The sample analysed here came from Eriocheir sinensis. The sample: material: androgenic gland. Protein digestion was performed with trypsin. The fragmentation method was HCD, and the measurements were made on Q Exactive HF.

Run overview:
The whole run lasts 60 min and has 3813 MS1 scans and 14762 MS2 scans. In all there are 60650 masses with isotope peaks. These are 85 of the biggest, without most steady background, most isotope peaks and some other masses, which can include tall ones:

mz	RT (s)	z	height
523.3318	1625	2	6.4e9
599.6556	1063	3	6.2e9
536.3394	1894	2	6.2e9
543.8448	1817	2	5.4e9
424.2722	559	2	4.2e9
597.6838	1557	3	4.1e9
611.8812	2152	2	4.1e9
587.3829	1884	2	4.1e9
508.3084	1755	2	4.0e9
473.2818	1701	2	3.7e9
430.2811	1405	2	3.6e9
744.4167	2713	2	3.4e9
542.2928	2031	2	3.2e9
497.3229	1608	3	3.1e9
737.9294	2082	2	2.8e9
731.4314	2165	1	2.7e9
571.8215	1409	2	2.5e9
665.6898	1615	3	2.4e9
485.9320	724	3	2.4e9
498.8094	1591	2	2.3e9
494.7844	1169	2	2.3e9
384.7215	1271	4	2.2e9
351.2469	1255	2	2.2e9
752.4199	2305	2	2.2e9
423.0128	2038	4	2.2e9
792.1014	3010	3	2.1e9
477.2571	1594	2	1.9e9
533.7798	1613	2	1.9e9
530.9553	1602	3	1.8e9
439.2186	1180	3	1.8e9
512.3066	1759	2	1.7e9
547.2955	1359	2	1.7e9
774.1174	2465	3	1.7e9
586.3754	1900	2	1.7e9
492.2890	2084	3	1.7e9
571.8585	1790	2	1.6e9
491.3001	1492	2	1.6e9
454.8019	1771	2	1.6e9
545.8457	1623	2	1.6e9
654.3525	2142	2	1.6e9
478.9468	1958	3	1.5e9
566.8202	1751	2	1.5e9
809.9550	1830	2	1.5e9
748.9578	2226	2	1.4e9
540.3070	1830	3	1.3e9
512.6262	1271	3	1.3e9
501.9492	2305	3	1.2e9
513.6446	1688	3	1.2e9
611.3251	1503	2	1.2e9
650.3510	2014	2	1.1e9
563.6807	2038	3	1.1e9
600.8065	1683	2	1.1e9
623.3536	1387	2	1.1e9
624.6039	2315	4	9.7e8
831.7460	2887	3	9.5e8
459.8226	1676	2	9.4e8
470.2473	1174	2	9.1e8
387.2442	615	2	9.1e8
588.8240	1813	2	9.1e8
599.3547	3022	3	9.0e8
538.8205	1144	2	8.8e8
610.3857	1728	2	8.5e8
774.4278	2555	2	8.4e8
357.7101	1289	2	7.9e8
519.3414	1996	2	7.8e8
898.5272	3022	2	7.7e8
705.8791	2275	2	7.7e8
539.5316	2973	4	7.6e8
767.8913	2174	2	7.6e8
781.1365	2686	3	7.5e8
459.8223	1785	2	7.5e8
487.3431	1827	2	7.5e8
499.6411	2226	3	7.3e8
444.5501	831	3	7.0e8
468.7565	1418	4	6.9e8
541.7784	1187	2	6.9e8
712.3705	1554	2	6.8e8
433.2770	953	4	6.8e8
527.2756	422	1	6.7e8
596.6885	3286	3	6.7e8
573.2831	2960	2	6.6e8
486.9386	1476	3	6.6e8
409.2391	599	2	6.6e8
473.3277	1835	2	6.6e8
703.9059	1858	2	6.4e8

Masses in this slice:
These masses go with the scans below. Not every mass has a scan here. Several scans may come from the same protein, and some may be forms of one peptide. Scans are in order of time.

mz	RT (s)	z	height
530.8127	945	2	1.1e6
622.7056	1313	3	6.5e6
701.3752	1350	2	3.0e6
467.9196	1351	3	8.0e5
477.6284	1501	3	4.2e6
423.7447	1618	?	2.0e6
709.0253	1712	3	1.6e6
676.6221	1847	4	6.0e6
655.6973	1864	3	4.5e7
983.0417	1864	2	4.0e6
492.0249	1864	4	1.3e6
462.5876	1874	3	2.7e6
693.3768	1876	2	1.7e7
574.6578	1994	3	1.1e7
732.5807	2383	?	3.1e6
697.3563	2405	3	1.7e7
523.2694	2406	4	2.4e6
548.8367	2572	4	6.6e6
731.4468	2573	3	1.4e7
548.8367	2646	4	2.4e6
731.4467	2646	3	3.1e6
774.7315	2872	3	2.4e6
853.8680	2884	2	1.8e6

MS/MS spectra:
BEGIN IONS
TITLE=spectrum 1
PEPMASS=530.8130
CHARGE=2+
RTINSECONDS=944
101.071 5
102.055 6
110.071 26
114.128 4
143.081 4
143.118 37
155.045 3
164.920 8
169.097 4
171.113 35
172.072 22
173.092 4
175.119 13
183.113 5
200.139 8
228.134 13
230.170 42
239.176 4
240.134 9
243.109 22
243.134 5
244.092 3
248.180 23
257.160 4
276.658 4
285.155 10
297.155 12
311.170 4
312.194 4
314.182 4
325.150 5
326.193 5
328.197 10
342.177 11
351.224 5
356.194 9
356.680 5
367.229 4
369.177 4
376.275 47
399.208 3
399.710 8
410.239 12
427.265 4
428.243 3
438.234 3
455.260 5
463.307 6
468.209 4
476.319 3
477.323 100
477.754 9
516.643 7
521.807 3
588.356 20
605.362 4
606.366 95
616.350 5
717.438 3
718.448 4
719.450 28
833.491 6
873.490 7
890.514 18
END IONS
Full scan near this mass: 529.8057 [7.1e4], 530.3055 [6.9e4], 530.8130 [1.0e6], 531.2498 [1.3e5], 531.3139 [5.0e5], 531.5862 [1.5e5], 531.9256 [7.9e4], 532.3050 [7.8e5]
Peptide candidates: {"VAGNLETK[+229.1629]": "99%"}
Fragment assignments: Imm-E at 102.055, a(2)+ at 143.118, b(2)+ at 171.113, int GN at 172.072, a(3)+ at 200.139, b(3)+ at 228.134, cleaved tag at 230.170, int AGN at 243.109, int LE at 243.134, int GNL at 285.155, a(4)+ at 314.182, b(4)-NH3+ at 325.150, b(4)+ at 342.177, y(4)-H2O++ at 351.224, int AGNL at 356.194, y(1)+ at 376.275, a(5)+ at 427.265, b(5)-NH3+ at 438.234, b(5)+ at 455.260, y(2)+ at 477.323, precursor-H2O++ at 521.807, y(3)-H2O+ at 588.356, y(3)+ at 606.366, y(4)+ at 719.450, y(5)+ at 833.491, y(6)-NH3+ at 873.490, y(6)+ at 890.514

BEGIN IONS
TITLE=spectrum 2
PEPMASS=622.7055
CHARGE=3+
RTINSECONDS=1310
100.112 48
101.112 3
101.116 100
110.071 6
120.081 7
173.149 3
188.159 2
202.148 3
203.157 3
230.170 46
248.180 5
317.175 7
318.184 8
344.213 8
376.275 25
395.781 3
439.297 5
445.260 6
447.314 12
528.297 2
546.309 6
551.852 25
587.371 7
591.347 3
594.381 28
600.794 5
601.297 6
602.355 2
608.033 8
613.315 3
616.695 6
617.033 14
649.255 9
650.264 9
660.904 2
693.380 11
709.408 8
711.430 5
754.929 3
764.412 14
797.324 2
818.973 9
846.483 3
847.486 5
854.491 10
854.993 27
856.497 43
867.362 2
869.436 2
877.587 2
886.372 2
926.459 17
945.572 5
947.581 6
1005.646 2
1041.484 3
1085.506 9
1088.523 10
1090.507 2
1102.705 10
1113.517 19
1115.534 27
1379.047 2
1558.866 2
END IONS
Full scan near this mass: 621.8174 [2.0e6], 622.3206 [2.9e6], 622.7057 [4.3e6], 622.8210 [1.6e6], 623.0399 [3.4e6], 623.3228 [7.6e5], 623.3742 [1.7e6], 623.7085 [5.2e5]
Peptide candidates: {"[+229.1629]-NTTFAPQSGK[+229.1629]K[+229.1629]": "99%"}
Fragment assignments: Imm-F at 120.081, cleaved tag at 230.170, b(1)+ at 344.213, y(1)+ at 376.275, y(3)++ at 395.781, y(4)++ at 439.297, b(2)+ at 445.260, b(3)-H2O+ at 528.297, b(3)+ at 546.309, y(6)++ at 551.852, y(7)++ at 587.371, precursor-NH3+++ at 617.033, y(8)++ at 660.904, b(4)+ at 693.380, y(9)++ at 711.430, b(5)+ at 764.412, y(4)+ at 877.587, y(5)+ at 1005.646, y(6)+ at 1102.705

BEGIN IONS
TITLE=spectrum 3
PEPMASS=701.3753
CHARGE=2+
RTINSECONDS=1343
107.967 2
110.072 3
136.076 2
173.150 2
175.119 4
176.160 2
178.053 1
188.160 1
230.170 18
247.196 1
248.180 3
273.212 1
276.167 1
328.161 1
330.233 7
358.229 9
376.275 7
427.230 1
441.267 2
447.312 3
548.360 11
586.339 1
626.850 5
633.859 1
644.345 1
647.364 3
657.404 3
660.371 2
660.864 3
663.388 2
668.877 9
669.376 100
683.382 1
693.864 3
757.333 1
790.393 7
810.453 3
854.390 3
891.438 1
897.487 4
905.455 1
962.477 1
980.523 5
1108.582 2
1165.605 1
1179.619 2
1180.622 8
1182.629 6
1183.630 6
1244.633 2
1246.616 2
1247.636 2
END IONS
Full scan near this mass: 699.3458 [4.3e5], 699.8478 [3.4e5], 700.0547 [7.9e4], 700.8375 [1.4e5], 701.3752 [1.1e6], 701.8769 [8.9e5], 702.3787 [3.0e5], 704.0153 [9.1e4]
Peptide candidates: {"[+229.1629]-QM[+15.9949]SFDTAK[+229.1629]": "99%"}
Fragment assignments: cleaved tag at 230.170, a(1)+ at 330.233, b(1)+ at 358.229, y(1)+ at 376.275, b(2)-CH4SO+ at 441.267, y(2)+ at 447.312, y(3)+ at 548.360, y(4)+ at 663.388, precursor-CH4SO++ at 669.376, b(5)-CH4SO+ at 790.393, y(5)+ at 810.453, b(5)+ at 854.390, b(6)-CH4SO+ at 891.438, y(6)+ at 897.487, b(7)-CH4SO+ at 962.477, y(7)-CH4SO+ at 980.523

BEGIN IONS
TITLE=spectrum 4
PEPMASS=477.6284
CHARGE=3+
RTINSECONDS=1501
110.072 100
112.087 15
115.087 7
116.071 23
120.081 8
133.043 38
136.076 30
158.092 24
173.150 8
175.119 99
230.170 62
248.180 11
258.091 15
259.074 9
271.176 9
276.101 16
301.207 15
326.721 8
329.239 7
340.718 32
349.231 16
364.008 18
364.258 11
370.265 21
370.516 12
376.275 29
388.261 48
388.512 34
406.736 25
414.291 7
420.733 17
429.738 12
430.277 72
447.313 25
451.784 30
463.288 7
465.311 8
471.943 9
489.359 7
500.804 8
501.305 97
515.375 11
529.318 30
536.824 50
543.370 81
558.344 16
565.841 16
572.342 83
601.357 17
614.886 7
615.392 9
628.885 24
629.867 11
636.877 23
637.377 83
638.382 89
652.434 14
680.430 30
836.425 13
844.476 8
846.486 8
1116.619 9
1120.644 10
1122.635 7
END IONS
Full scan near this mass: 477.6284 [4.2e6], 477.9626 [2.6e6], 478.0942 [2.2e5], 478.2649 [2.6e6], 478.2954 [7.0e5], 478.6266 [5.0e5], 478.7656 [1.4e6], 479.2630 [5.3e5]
Peptide candidates: {"[+229.1629]-ALDK[+229.1629]DAALR": "99%"}
Fragment assignments: Imm-R-NH3 at 112.087, y(1)-NH3+ at 158.092, y(1)+ at 175.119, cleaved tag at 230.170, y(2)-NH3+ at 271.176, b(1)+ at 301.207, b(2)+ at 414.291, y(4)+ at 430.277, y(6)++ at 451.784, b(5)++ at 501.305, b(3)+ at 529.318, b(6)++ at 536.824, y(8)++ at 565.841, b(7)++ at 572.342, b(8)++ at 628.885

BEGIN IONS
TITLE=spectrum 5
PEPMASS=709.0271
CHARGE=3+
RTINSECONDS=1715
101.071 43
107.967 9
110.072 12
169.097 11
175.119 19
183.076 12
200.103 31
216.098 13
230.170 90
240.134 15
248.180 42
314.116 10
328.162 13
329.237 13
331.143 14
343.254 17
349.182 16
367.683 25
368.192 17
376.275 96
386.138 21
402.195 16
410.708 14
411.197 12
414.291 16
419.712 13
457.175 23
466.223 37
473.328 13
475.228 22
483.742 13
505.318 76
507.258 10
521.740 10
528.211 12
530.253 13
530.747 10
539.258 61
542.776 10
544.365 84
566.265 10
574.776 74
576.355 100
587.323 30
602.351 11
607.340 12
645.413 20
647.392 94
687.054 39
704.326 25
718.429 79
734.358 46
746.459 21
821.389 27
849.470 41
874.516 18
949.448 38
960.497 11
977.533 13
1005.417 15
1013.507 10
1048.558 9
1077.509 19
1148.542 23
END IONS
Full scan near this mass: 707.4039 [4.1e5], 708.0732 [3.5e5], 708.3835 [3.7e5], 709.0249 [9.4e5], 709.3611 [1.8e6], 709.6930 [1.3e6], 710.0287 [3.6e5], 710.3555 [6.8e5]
Peptide candidates: {"[+229.1629]-IEDM[+15.9949]SQQAQMAAAEK[+229.1629]": "99%"}
Fragment assignments: Imm-Q at 101.071, int QA at 200.103, int SQ at 216.098, cleaved tag at 230.170, int QQA at 328.162, int AQM at 331.143, b(1)+ at 343.254, y(1)+ at 376.275, y(2)+ at 505.318, y(3)+ at 576.355, b(3)+ at 587.323, y(4)+ at 647.392, y(5)+ at 718.429, b(4)+ at 734.358, b(5)+ at 821.389, y(6)+ at 849.470, b(6)+ at 949.448, y(7)-NH3+ at 960.497, y(7)+ at 977.533, b(7)-CH4SO+ at 1013.507, y(8)+ at 1048.558, b(7)+ at 1077.509, b(8)+ at 1148.542

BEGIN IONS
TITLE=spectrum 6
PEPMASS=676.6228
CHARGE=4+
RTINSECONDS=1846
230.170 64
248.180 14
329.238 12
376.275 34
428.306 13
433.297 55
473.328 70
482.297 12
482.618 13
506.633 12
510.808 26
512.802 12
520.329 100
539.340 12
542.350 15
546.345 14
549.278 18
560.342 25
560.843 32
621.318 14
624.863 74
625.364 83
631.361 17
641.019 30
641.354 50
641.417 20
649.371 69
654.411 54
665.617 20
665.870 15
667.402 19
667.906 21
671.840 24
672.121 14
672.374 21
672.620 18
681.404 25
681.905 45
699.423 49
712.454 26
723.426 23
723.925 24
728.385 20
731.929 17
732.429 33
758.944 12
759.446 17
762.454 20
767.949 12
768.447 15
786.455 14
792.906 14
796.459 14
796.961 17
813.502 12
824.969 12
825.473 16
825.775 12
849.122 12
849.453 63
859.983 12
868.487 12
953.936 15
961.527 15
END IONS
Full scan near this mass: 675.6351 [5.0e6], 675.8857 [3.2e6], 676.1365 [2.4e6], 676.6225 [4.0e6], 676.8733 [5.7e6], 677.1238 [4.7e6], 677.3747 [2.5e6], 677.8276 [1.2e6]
Peptide candidates: unassigned

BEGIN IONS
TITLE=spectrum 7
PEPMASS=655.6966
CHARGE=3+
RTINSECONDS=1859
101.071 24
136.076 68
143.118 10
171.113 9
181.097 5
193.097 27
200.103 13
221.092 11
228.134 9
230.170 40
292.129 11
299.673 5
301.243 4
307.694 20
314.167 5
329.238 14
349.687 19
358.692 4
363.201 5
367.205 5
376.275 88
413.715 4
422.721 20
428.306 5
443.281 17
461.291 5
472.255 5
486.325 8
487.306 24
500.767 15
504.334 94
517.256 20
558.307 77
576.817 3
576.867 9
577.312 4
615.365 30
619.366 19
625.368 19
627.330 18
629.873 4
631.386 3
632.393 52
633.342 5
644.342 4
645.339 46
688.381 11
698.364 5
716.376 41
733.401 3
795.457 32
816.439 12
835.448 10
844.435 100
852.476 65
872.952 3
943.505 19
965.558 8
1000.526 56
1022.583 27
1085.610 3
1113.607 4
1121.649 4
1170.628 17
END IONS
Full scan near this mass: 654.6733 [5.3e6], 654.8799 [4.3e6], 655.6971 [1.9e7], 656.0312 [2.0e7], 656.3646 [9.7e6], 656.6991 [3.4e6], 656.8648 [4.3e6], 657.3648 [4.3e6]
Peptide candidates: {"[+229.1629]-VNN[+0.9840]SAQVGLGYQQK[+229.1629]": "98%"}
Fragment assignments: Imm-Q at 101.071, Imm-Y at 136.076, int GL-CO at 143.118, int GL at 171.113, int GY-CO at 193.097, int AQ at 200.103, int GY at 221.092, int QV at 228.134, cleaved tag at 230.170, int YQ at 292.129, a(1)+ at 301.243, b(1)+ at 329.238, y(1)+ at 376.275, b(2)+ at 443.281, y(2)-H2O+ at 486.325, y(2)-NH3+ at 487.306, y(2)+ at 504.334, b(3)+ at 558.307, y(3)-NH3+ at 615.365, b(4)-H2O+ at 627.330, y(3)+ at 632.393, b(4)+ at 645.339, a(5)+ at 688.381, b(5)-H2O+ at 698.364, b(5)+ at 716.376, y(4)+ at 795.457, a(6)+ at 816.439, y(5)-NH3+ at 835.448, b(6)+ at 844.435, y(5)+ at 852.476, b(7)+ at 943.505, y(6)+ at 965.558, b(8)+ at 1000.526, y(7)+ at 1022.583, a(9)+ at 1085.610, b(9)+ at 1113.607, y(8)+ at 1121.649, b(10)+ at 1170.628

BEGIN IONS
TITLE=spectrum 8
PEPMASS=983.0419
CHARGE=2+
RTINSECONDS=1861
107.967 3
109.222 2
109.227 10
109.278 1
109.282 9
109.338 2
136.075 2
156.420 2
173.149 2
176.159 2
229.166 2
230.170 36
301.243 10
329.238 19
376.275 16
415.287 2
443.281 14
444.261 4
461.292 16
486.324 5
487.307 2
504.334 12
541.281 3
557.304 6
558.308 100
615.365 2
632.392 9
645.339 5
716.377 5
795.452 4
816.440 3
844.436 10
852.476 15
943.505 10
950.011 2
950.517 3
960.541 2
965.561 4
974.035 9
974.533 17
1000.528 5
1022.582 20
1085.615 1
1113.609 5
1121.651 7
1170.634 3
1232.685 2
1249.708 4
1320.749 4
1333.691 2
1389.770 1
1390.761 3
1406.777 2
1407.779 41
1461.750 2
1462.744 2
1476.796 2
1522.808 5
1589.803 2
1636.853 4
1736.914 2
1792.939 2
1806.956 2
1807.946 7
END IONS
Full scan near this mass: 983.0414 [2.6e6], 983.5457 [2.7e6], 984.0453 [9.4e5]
Same neutral mass as scan 7, in a different charge state and at about the same time. Recurring here: that scan's y(1)+, y(2)+, y(3)+, y(4)+, y(5)+, y(6)+, y(7)+ and y(8)+.
Peptide candidates: {"[+229.1629]-VNN[+0.9840]SAQVGLGYQQK[+229.1629]": "99%"}
Fragment assignments: Imm-Y at 136.075, cleaved tag at 230.170, a(1)+ at 301.243, b(1)+ at 329.238, y(1)+ at 376.275, a(2)+ at 415.287, b(2)+ at 443.281, y(2)-H2O+ at 486.324, y(2)-NH3+ at 487.307, y(2)+ at 504.334, b(3)-NH3+ at 541.281, b(3)+ at 558.308, y(3)-NH3+ at 615.365, y(3)+ at 632.392, b(4)+ at 645.339, b(5)+ at 716.377, y(4)+ at 795.452, a(6)+ at 816.440, b(6)+ at 844.436, y(5)+ at 852.476, b(7)+ at 943.505, y(6)+ at 965.561, precursor-H2O++ at 974.035, precursor-NH3++ at 974.533, b(8)+ at 1000.528, y(7)+ at 1022.582, a(9)+ at 1085.615, b(9)+ at 1113.609, y(8)+ at 1121.651, b(10)+ at 1170.634, y(9)-NH3+ at 1232.685, y(9)+ at 1249.708, y(10)+ at 1320.749, b(11)+ at 1333.691, y(11)-H2O+ at 1389.770, y(11)-NH3+ at 1390.761, y(11)+ at 1407.779, b(12)+ at 1461.750, b(12)+ iso1 at 1462.744, y(12)+ at 1522.808, b(13)+ at 1589.803, y(13)+ at 1636.853

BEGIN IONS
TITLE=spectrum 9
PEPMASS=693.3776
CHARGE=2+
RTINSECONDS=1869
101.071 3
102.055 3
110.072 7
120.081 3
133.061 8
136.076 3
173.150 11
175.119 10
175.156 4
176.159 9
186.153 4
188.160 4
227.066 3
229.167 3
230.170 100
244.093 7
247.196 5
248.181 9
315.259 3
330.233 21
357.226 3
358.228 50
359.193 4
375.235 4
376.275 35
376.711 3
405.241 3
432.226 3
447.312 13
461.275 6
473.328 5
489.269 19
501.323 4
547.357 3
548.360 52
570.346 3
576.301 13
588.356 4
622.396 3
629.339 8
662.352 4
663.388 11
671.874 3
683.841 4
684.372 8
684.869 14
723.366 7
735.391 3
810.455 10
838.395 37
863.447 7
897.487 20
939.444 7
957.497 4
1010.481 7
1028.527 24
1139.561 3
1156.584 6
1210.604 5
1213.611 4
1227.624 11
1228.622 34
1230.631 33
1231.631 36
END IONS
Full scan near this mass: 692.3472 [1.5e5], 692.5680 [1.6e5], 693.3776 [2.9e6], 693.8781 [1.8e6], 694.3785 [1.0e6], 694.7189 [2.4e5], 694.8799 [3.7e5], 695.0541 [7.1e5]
Relative to scan 3, the neutral mass is about 16.00 Da lighter. The peaks in common include scan 3's b(1)+, y(1)+, y(2)+, y(3)+, y(4)+, y(5)+ and y(6)+. Moved by the same mass: scan 3's b(5)+ to 838.395.
Peptide candidates: {"[+229.1629]-QMSFDTAK[+229.1629]": "99%"}
Fragment assignments: Imm-Q at 101.071, Imm-F at 120.081, cleaved tag at 230.170, a(1)+ at 330.233, b(1)+ at 358.228, y(1)+ at 376.275, y(2)+ at 447.312, a(2)+ at 461.275, b(2)+ at 489.269, y(3)+ at 548.360, b(3)+ at 576.301, y(4)+ at 663.388, precursor-H2O++ at 684.372, precursor-NH3++ at 684.869, b(4)+ at 723.366, y(5)+ at 810.455, b(5)+ at 838.395, y(6)+ at 897.487, b(6)+ at 939.444, b(7)+ at 1010.481, y(7)+ at 1028.527

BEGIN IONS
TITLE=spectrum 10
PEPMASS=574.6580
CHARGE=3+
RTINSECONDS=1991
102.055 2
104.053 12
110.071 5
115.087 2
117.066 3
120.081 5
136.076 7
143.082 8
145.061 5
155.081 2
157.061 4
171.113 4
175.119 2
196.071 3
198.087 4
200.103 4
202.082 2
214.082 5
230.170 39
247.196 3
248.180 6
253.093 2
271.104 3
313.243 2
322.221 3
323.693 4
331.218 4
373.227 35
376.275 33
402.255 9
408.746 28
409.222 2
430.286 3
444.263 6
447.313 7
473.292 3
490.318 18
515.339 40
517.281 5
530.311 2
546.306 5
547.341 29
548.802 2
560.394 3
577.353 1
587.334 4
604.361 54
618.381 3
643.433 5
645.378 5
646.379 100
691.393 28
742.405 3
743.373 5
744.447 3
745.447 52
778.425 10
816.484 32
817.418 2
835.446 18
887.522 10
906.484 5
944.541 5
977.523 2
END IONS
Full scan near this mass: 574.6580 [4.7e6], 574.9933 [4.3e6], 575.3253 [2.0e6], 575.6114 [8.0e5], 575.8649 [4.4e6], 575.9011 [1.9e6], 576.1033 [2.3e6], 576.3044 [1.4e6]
Peptide candidates: {"[+229.1629]-VM[+15.9949]GLVAAGGLATC[+57.0215]VR as its M+2 isotope": "45%"}
Fragment assignments: Imm-M at 104.053, y(1)+ at 175.119, int AAG at 200.103, cleaved tag at 230.170, a(4)+ at 618.381, b(4)+ at 646.379, b(5)+ at 745.447, b(6)+ at 816.484, b(7)+ at 887.522, b(8)+ at 944.541

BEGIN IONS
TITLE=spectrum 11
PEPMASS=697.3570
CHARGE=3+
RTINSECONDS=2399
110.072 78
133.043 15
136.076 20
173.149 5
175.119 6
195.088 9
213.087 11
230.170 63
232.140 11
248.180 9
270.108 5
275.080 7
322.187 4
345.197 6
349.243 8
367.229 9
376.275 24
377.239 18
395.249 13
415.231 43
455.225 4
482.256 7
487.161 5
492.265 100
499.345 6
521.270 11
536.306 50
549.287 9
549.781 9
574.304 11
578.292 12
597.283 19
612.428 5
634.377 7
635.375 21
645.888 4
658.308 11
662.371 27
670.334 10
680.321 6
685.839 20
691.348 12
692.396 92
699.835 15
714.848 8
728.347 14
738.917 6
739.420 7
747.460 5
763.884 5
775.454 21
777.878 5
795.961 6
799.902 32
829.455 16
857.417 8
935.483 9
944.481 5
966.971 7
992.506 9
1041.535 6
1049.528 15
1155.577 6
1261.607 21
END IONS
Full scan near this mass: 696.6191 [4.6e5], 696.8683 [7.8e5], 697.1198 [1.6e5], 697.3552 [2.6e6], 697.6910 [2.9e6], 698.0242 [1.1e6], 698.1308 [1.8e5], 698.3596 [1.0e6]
Peptide candidates: {"[+229.1629]-FN[+0.9840]GLLC[+57.0215]GGPDHGVC[+57.0215]K[+229.1629]": "99%"}
Fragment assignments: Imm-H at 110.072, Imm-C(cam) at 133.043, int HG at 195.088, int PD at 213.087, cleaved tag at 230.170, int GPD at 270.108, int C[+57.0215]GG at 275.080, a(1)+ at 349.243, y(1)+ at 376.275, b(1)+ at 377.239, y(5)++ at 415.231, b(2)+ at 492.265, y(7)++ at 521.270, y(2)+ at 536.306, b(3)+ at 549.287, y(8)++ at 549.781, y(9)++ at 578.292, a(4)+ at 634.377, y(3)+ at 635.375, y(10)++ at 658.308, b(4)+ at 662.371, precursor-H2O+++ at 691.348, y(4)+ at 692.396, b(11)++ at 699.835, y(11)++ at 714.848, b(12)++ at 728.347, a(5)+ at 747.460, b(5)+ at 775.454, b(13)++ at 777.878, y(13)++ at 799.902, y(5)+ at 829.455, y(14)++ at 857.417, b(6)+ at 935.483, y(6)+ at 944.481, b(7)+ at 992.506, y(7)+ at 1041.535, b(8)+ at 1049.528, y(9)+ at 1155.577, b(10)+ at 1261.607

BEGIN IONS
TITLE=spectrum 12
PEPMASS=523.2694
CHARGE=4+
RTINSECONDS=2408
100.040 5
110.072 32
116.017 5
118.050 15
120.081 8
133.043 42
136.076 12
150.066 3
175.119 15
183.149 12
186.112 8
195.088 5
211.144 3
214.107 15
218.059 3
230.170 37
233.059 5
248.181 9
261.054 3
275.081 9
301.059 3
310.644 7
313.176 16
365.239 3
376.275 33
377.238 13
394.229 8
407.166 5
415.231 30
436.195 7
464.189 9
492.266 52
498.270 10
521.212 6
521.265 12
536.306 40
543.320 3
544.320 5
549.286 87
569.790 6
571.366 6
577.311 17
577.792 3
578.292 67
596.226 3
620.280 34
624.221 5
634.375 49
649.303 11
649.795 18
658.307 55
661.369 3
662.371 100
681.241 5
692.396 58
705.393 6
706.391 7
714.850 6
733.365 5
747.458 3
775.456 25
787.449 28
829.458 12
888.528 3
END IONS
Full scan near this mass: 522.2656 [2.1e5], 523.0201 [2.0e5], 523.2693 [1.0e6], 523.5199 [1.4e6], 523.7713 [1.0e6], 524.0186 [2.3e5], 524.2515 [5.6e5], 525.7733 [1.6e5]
The same neutral mass as scan 11, at another charge and at about the same time. Shared peaks include scan 11's y(2)+, y(4)+, y(5)+, y(5)++, y(7)++, y(9)++, y(10)++ and y(11)++.
Peptide candidates: {"[+229.1629]-FN[+0.9840]GLLC[+57.0215]GGPDHGVC[+57.0215]K[+229.1629]": "99%"}
Fragment assignments: Imm-H at 110.072, Imm-F at 120.081, Imm-C(cam) at 133.043, int HG at 195.088, int C[+57.0215]G at 218.059, cleaved tag at 230.170, int C[+57.0215]GG at 275.081, y(1)+ at 376.275, b(1)+ at 377.238, int GPDH at 407.166, y(5)++ at 415.231, b(2)+ at 492.266, y(7)++ at 521.265, y(2)+ at 536.306, b(3)+ at 549.286, y(9)++ at 578.292, a(4)+ at 634.375, y(10)-H2O++ at 649.303, y(10)-NH3++ at 649.795, y(10)++ at 658.307, b(4)+ at 662.371, y(4)+ at 692.396, y(11)++ at 714.850, a(5)+ at 747.458, b(5)+ at 775.456, y(5)+ at 829.458

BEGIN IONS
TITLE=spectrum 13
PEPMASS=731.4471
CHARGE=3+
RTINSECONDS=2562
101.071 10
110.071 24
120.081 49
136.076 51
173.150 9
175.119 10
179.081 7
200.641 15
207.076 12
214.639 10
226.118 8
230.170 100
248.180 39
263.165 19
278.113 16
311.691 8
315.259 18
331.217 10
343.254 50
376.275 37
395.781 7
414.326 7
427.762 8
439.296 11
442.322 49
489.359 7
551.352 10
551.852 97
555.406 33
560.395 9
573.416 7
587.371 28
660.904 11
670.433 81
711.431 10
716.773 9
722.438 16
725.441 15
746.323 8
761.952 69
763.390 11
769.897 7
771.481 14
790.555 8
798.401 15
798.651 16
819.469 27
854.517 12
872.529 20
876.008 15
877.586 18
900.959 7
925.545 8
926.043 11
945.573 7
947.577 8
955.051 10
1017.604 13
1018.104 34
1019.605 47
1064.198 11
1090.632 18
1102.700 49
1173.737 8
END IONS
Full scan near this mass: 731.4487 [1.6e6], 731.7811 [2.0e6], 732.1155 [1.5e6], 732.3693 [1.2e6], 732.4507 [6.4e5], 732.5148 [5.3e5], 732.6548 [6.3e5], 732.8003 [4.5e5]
Compared with scan 2, the neutral mass is about 326.22 Da heavier. Shared peaks include that scan's y(3)++, y(4)+, y(4)++, y(6)+, y(6)++, y(7)++, y(8)++ and y(9)++. Shifted by that mass: scan 2's b(1)+ to 670.433 (b(4)+ here), b(2)+ to 771.481 (b(5)+ here), b(3)+ to 872.529 (b(6)+ here), b(4)+ to 1019.605 (b(7)+ here), b(5)+ to 1090.632 (b(8)+ here).
Peptide candidates: {"[+229.1629]-LVLN[+0.9840]TTFAPQSGK[+229.1629]K[+229.1629]": "99%"}
Fragment assignments: Imm-Q at 101.071, Imm-F at 120.081, int PQ at 226.118, cleaved tag at 230.170, a(1)+ at 315.259, b(1)+ at 343.254, y(1)+ at 376.275, y(3)++ at 395.781, a(2)+ at 414.326, y(4)++ at 439.296, b(2)+ at 442.322, y(6)++ at 551.852, b(3)+ at 555.406, y(7)++ at 587.371, y(8)++ at 660.904, b(4)+ at 670.433, y(9)++ at 711.431, precursor-H2O+++ at 725.441, y(10)++ at 761.952, b(5)+ at 771.481, y(3)+ at 790.555, y(11)++ at 819.469, b(6)-H2O+ at 854.517, b(6)+ at 872.529, y(12)++ at 876.008, y(4)+ at 877.586, y(13)++ at 925.545, y(13)++ iso1 at 926.043, b(7)+ at 1019.605, b(8)+ at 1090.632, y(6)+ at 1102.700, y(7)+ at 1173.737

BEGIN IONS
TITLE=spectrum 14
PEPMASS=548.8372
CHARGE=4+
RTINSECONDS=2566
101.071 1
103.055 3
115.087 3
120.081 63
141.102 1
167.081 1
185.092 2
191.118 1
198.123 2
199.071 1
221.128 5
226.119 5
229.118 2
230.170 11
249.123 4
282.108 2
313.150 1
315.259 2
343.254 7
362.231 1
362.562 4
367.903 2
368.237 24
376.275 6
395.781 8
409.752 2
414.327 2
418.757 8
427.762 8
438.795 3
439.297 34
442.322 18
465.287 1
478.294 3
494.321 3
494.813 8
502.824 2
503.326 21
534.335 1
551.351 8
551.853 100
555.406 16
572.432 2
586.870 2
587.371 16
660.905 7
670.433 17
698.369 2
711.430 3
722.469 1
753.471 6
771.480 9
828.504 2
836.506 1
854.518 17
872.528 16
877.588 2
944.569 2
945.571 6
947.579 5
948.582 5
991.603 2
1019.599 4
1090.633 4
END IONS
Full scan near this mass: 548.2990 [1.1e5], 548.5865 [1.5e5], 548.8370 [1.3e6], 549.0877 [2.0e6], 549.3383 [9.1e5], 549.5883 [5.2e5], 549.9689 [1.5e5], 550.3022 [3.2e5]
The same neutral mass as scan 13, in a different charge state and at about the same time. Recurring here: scan 13's y(1)+, y(3)++, y(4)+, y(4)++, y(6)++, y(7)++, y(8)++ and y(9)++.
Peptide candidates: {"[+229.1629]-LVLN[+0.9840]TTFAPQSGK[+229.1629]K[+229.1629]": "99%"}
Fragment assignments: Imm-Q at 101.071, Imm-F at 120.081, int PQ-CO at 198.123, int TF-CO at 221.128, int PQ at 226.119, int LN[+0.9840] at 229.118, cleaved tag at 230.170, int TF at 249.123, int PQS at 313.150, a(1)+ at 315.259, b(1)+ at 343.254, y(6)+++ at 368.237, y(1)+ at 376.275, y(3)++ at 395.781, a(2)+ at 414.327, y(4)++ at 439.297, b(2)+ at 442.322, y(5)-H2O++ at 494.321, y(5)-NH3++ at 494.813, y(5)++ at 503.326, y(6)++ at 551.853, b(3)+ at 555.406, y(7)++ at 587.371, y(8)++ at 660.905, b(4)+ at 670.433, y(9)++ at 711.430, b(5)-H2O+ at 753.471, b(5)+ at 771.480, b(6)-H2O+ at 854.518, b(6)+ at 872.528, y(4)+ at 877.588, a(7)+ at 991.603, b(7)+ at 1019.599, b(8)+ at 1090.633

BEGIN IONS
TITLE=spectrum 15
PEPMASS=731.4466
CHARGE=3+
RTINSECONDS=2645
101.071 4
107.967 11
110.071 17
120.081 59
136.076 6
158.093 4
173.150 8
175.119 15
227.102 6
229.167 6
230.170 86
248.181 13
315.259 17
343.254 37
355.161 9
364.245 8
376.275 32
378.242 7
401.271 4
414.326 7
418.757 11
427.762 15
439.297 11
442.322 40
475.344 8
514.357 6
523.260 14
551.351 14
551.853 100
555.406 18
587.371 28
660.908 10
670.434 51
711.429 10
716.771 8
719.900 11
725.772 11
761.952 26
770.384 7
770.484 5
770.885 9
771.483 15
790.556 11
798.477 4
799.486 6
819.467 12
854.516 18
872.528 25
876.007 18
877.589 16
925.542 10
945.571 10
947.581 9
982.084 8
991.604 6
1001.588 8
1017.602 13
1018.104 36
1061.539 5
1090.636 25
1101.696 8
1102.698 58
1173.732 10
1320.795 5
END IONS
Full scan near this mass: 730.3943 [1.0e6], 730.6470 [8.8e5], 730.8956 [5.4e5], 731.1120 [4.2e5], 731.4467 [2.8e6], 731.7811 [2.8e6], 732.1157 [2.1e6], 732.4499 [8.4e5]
Same precursor as scan 13. Shared peaks include scan 13's y(7)+, y(7)++, y(8)++, y(9)++, y(10)++, y(11)++, y(12)++ and y(13)++.
Peptide candidates: {"[+229.1629]-LVLN[+0.9840]TTFAPQSGK[+229.1629]K[+229.1629]": "99%"}
Fragment assignments: Imm-Q at 101.071, Imm-F at 120.081, cleaved tag at 230.170, a(1)+ at 315.259, b(1)+ at 343.254, y(1)+ at 376.275, a(2)+ at 414.326, y(4)++ at 439.297, b(2)+ at 442.322, y(6)++ at 551.853, b(3)+ at 555.406, y(7)++ at 587.371, y(8)++ at 660.908, b(4)+ at 670.434, y(9)++ at 711.429, precursor-NH3+++ at 725.772, y(10)++ at 761.952, b(5)+ at 771.483, y(3)+ at 790.556, y(11)++ at 819.467, b(6)-H2O+ at 854.516, b(6)+ at 872.528, y(12)++ at 876.007, y(4)+ at 877.589, y(13)++ at 925.542, b(7)-H2O+ at 1001.588, b(8)+ at 1090.636, y(6)+ at 1102.698, y(7)+ at 1173.732, y(8)+ at 1320.795

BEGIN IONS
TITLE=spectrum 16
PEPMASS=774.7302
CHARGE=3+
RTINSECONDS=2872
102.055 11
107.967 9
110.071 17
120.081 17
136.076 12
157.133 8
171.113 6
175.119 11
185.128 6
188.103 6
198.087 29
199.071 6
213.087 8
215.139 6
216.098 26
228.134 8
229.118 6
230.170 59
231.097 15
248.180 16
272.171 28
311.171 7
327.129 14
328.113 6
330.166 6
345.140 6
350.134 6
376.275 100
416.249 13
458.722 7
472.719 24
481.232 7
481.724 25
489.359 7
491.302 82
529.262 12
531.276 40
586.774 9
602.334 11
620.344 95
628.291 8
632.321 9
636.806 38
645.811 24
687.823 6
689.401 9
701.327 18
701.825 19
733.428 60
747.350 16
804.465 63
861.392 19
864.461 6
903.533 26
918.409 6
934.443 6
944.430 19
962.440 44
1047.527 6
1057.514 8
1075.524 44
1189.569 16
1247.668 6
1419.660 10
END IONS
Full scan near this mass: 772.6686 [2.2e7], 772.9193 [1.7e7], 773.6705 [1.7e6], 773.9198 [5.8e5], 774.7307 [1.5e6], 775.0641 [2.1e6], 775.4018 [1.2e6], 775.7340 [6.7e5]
Peptide candidates: {"[+229.1629]-WN[+0.9840]TDNTLNTEVALEDK[+229.1629]": "99%"}
Fragment assignments: Imm-E at 102.055, int AL-CO at 157.133, int VA at 171.113, int AL at 185.128, int NT-CO at 188.103, int NT-H2O at 198.087, int TE-H2O at 213.087, int TL at 215.139, int NT at 216.098, int LN at 228.134, int EV at 229.118, cleaved tag at 230.170, int TE at 231.097, int NTE-H2O at 327.129, int TEV at 330.166, int NTE at 345.140, y(1)+ at 376.275, b(1)+ at 416.249, y(2)+ at 491.302, b(2)+ at 531.276, y(3)-H2O+ at 602.334, y(3)+ at 620.344, b(3)+ at 632.321, y(4)+ at 733.428, b(4)+ at 747.350, y(5)+ at 804.465, b(5)+ at 861.392, y(6)+ at 903.533, a(6)+ at 934.443, b(6)-H2O+ at 944.430, b(6)+ at 962.440, a(7)+ at 1047.527, b(7)-H2O+ at 1057.514, b(7)+ at 1075.524, b(8)+ at 1189.569, y(9)+ at 1247.668, b(10)+ at 1419.660

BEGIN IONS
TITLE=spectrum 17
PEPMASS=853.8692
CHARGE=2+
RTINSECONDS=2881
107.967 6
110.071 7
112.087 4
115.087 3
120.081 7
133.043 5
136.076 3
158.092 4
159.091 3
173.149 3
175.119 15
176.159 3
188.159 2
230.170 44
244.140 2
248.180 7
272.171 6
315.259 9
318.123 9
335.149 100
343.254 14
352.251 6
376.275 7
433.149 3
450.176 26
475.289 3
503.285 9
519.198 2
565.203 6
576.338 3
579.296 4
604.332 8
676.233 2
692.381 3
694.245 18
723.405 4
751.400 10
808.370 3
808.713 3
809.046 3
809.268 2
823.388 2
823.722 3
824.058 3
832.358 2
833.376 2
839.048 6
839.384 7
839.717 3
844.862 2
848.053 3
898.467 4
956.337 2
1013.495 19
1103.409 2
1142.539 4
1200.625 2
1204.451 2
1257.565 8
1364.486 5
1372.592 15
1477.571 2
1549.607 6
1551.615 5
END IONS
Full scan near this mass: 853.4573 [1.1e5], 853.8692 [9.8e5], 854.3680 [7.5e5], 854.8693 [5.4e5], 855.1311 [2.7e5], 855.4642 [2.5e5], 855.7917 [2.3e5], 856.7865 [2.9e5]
Peptide candidates: {"[+229.1629]-LC[+57.0215]TFFDEN[+0.9840]DC[+57.0215]R": "99%"}
Fragment assignments: Imm-R-NH3 at 112.087, Imm-F at 120.081, Imm-C(cam) at 133.043, y(1)-NH3+ at 158.092, y(1)+ at 175.119, cleaved tag at 230.170, a(1)+ at 315.259, y(2)-NH3+ at 318.123, y(2)+ at 335.149, b(1)+ at 343.254, y(3)-NH3+ at 433.149, y(3)+ at 450.176, a(2)+ at 475.289, b(2)+ at 503.285, y(4)+ at 565.203, a(3)+ at 576.338, b(3)+ at 604.332, y(5)-H2O+ at 676.233, y(5)+ at 694.245, a(4)+ at 723.405, b(4)+ at 751.400, y(6)+ at 809.268, precursor-H2O++ at 844.862, b(5)+ at 898.467, y(7)+ at 956.337, b(6)+ at 1013.495, y(8)+ at 1103.409, b(7)+ at 1142.539, y(9)+ at 1204.451, b(8)+ at 1257.565, y(10)+ at 1364.486, b(9)+ at 1372.592

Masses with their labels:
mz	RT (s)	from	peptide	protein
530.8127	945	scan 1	VAGNLETK[+229.1629]	Voltage-dependent anion-selective channel (D9IG67)
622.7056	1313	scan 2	[+229.1629]-NTTFAPQSGK[+229.1629]K[+229.1629]	Voltage-dependent anion-selective channel (D9IG67)
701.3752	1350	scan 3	[+229.1629]-QM[+15.9949]SFDTAK[+229.1629]	Voltage-dependent anion-selective channel (D9IG67)
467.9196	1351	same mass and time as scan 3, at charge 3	[+229.1629]-QM[+15.9949]SFDTAK[+229.1629]	Voltage-dependent anion-selective channel (D9IG67)
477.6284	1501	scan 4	[+229.1629]-ALDK[+229.1629]DAALR	Voltage-dependent anion-selective channel (D9IG67)
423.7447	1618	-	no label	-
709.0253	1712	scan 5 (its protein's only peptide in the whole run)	[+229.1629]-IEDM[+15.9949]SQQAQMAAAEK[+229.1629]	NACA (rests on one peptide)
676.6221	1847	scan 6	no label	-
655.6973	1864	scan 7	[+229.1629]-VNN[+0.9840]SAQVGLGYQQK[+229.1629]	Voltage-dependent anion-selective channel (D9IG67)
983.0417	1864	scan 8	[+229.1629]-VNN[+0.9840]SAQVGLGYQQK[+229.1629]	Voltage-dependent anion-selective channel (D9IG67)
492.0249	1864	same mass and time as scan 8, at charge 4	[+229.1629]-VNN[+0.9840]SAQVGLGYQQK[+229.1629]	Voltage-dependent anion-selective channel (D9IG67)
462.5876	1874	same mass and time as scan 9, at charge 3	[+229.1629]-QMSFDTAK[+229.1629]	Voltage-dependent anion-selective channel (D9IG67)
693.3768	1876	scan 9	[+229.1629]-QMSFDTAK[+229.1629]	Voltage-dependent anion-selective channel (D9IG67)
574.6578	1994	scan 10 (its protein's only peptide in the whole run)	[+229.1629]-VM[+15.9949]GLVAAGGLATC[+57.0215]VR as its M+2 isotope (only a guess)	Fatty acid synthase (A0A336T938), if the peptide is right (rests on one peptide)
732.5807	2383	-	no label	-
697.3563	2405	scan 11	[+229.1629]-FN[+0.9840]GLLC[+57.0215]GGPDHGVC[+57.0215]K[+229.1629]	Integrin beta (A0A0G3BIA0)
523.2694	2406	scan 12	[+229.1629]-FN[+0.9840]GLLC[+57.0215]GGPDHGVC[+57.0215]K[+229.1629]	Integrin beta (A0A0G3BIA0)
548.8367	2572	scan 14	[+229.1629]-LVLN[+0.9840]TTFAPQSGK[+229.1629]K[+229.1629]	Voltage-dependent anion-selective channel (D9IG67)
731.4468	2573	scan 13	[+229.1629]-LVLN[+0.9840]TTFAPQSGK[+229.1629]K[+229.1629]	Voltage-dependent anion-selective channel (D9IG67)
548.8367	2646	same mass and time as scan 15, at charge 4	[+229.1629]-LVLN[+0.9840]TTFAPQSGK[+229.1629]K[+229.1629]	Voltage-dependent anion-selective channel (D9IG67)
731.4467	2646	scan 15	[+229.1629]-LVLN[+0.9840]TTFAPQSGK[+229.1629]K[+229.1629]	Voltage-dependent anion-selective channel (D9IG67)
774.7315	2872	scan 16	[+229.1629]-WN[+0.9840]TDNTLNTEVALEDK[+229.1629]	Voltage-dependent anion-selective channel (D9IG67)
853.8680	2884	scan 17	[+229.1629]-LC[+57.0215]TFFDEN[+0.9840]DC[+57.0215]R	Integrin beta (A0A0G3BIA0)

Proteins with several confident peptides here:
- Scans 1, 2, 3, 4, 7, 8, 9, 13, 14, 15 and 16: 7 peptides of Voltage-dependent anion-selective channel (D9IG67, Eriocheir sinensis). These scans cover residues 53-60, 74-89, 96-109, 153-160, 225-233 and 236-249 of its 282 residues.
- Scans 11, 12 and 17: 2 peptides of Integrin beta (A0A0G3BIA0, Eriocheir sinensis). These scans cover residues 581-595 and 709-719 of its 818 residues.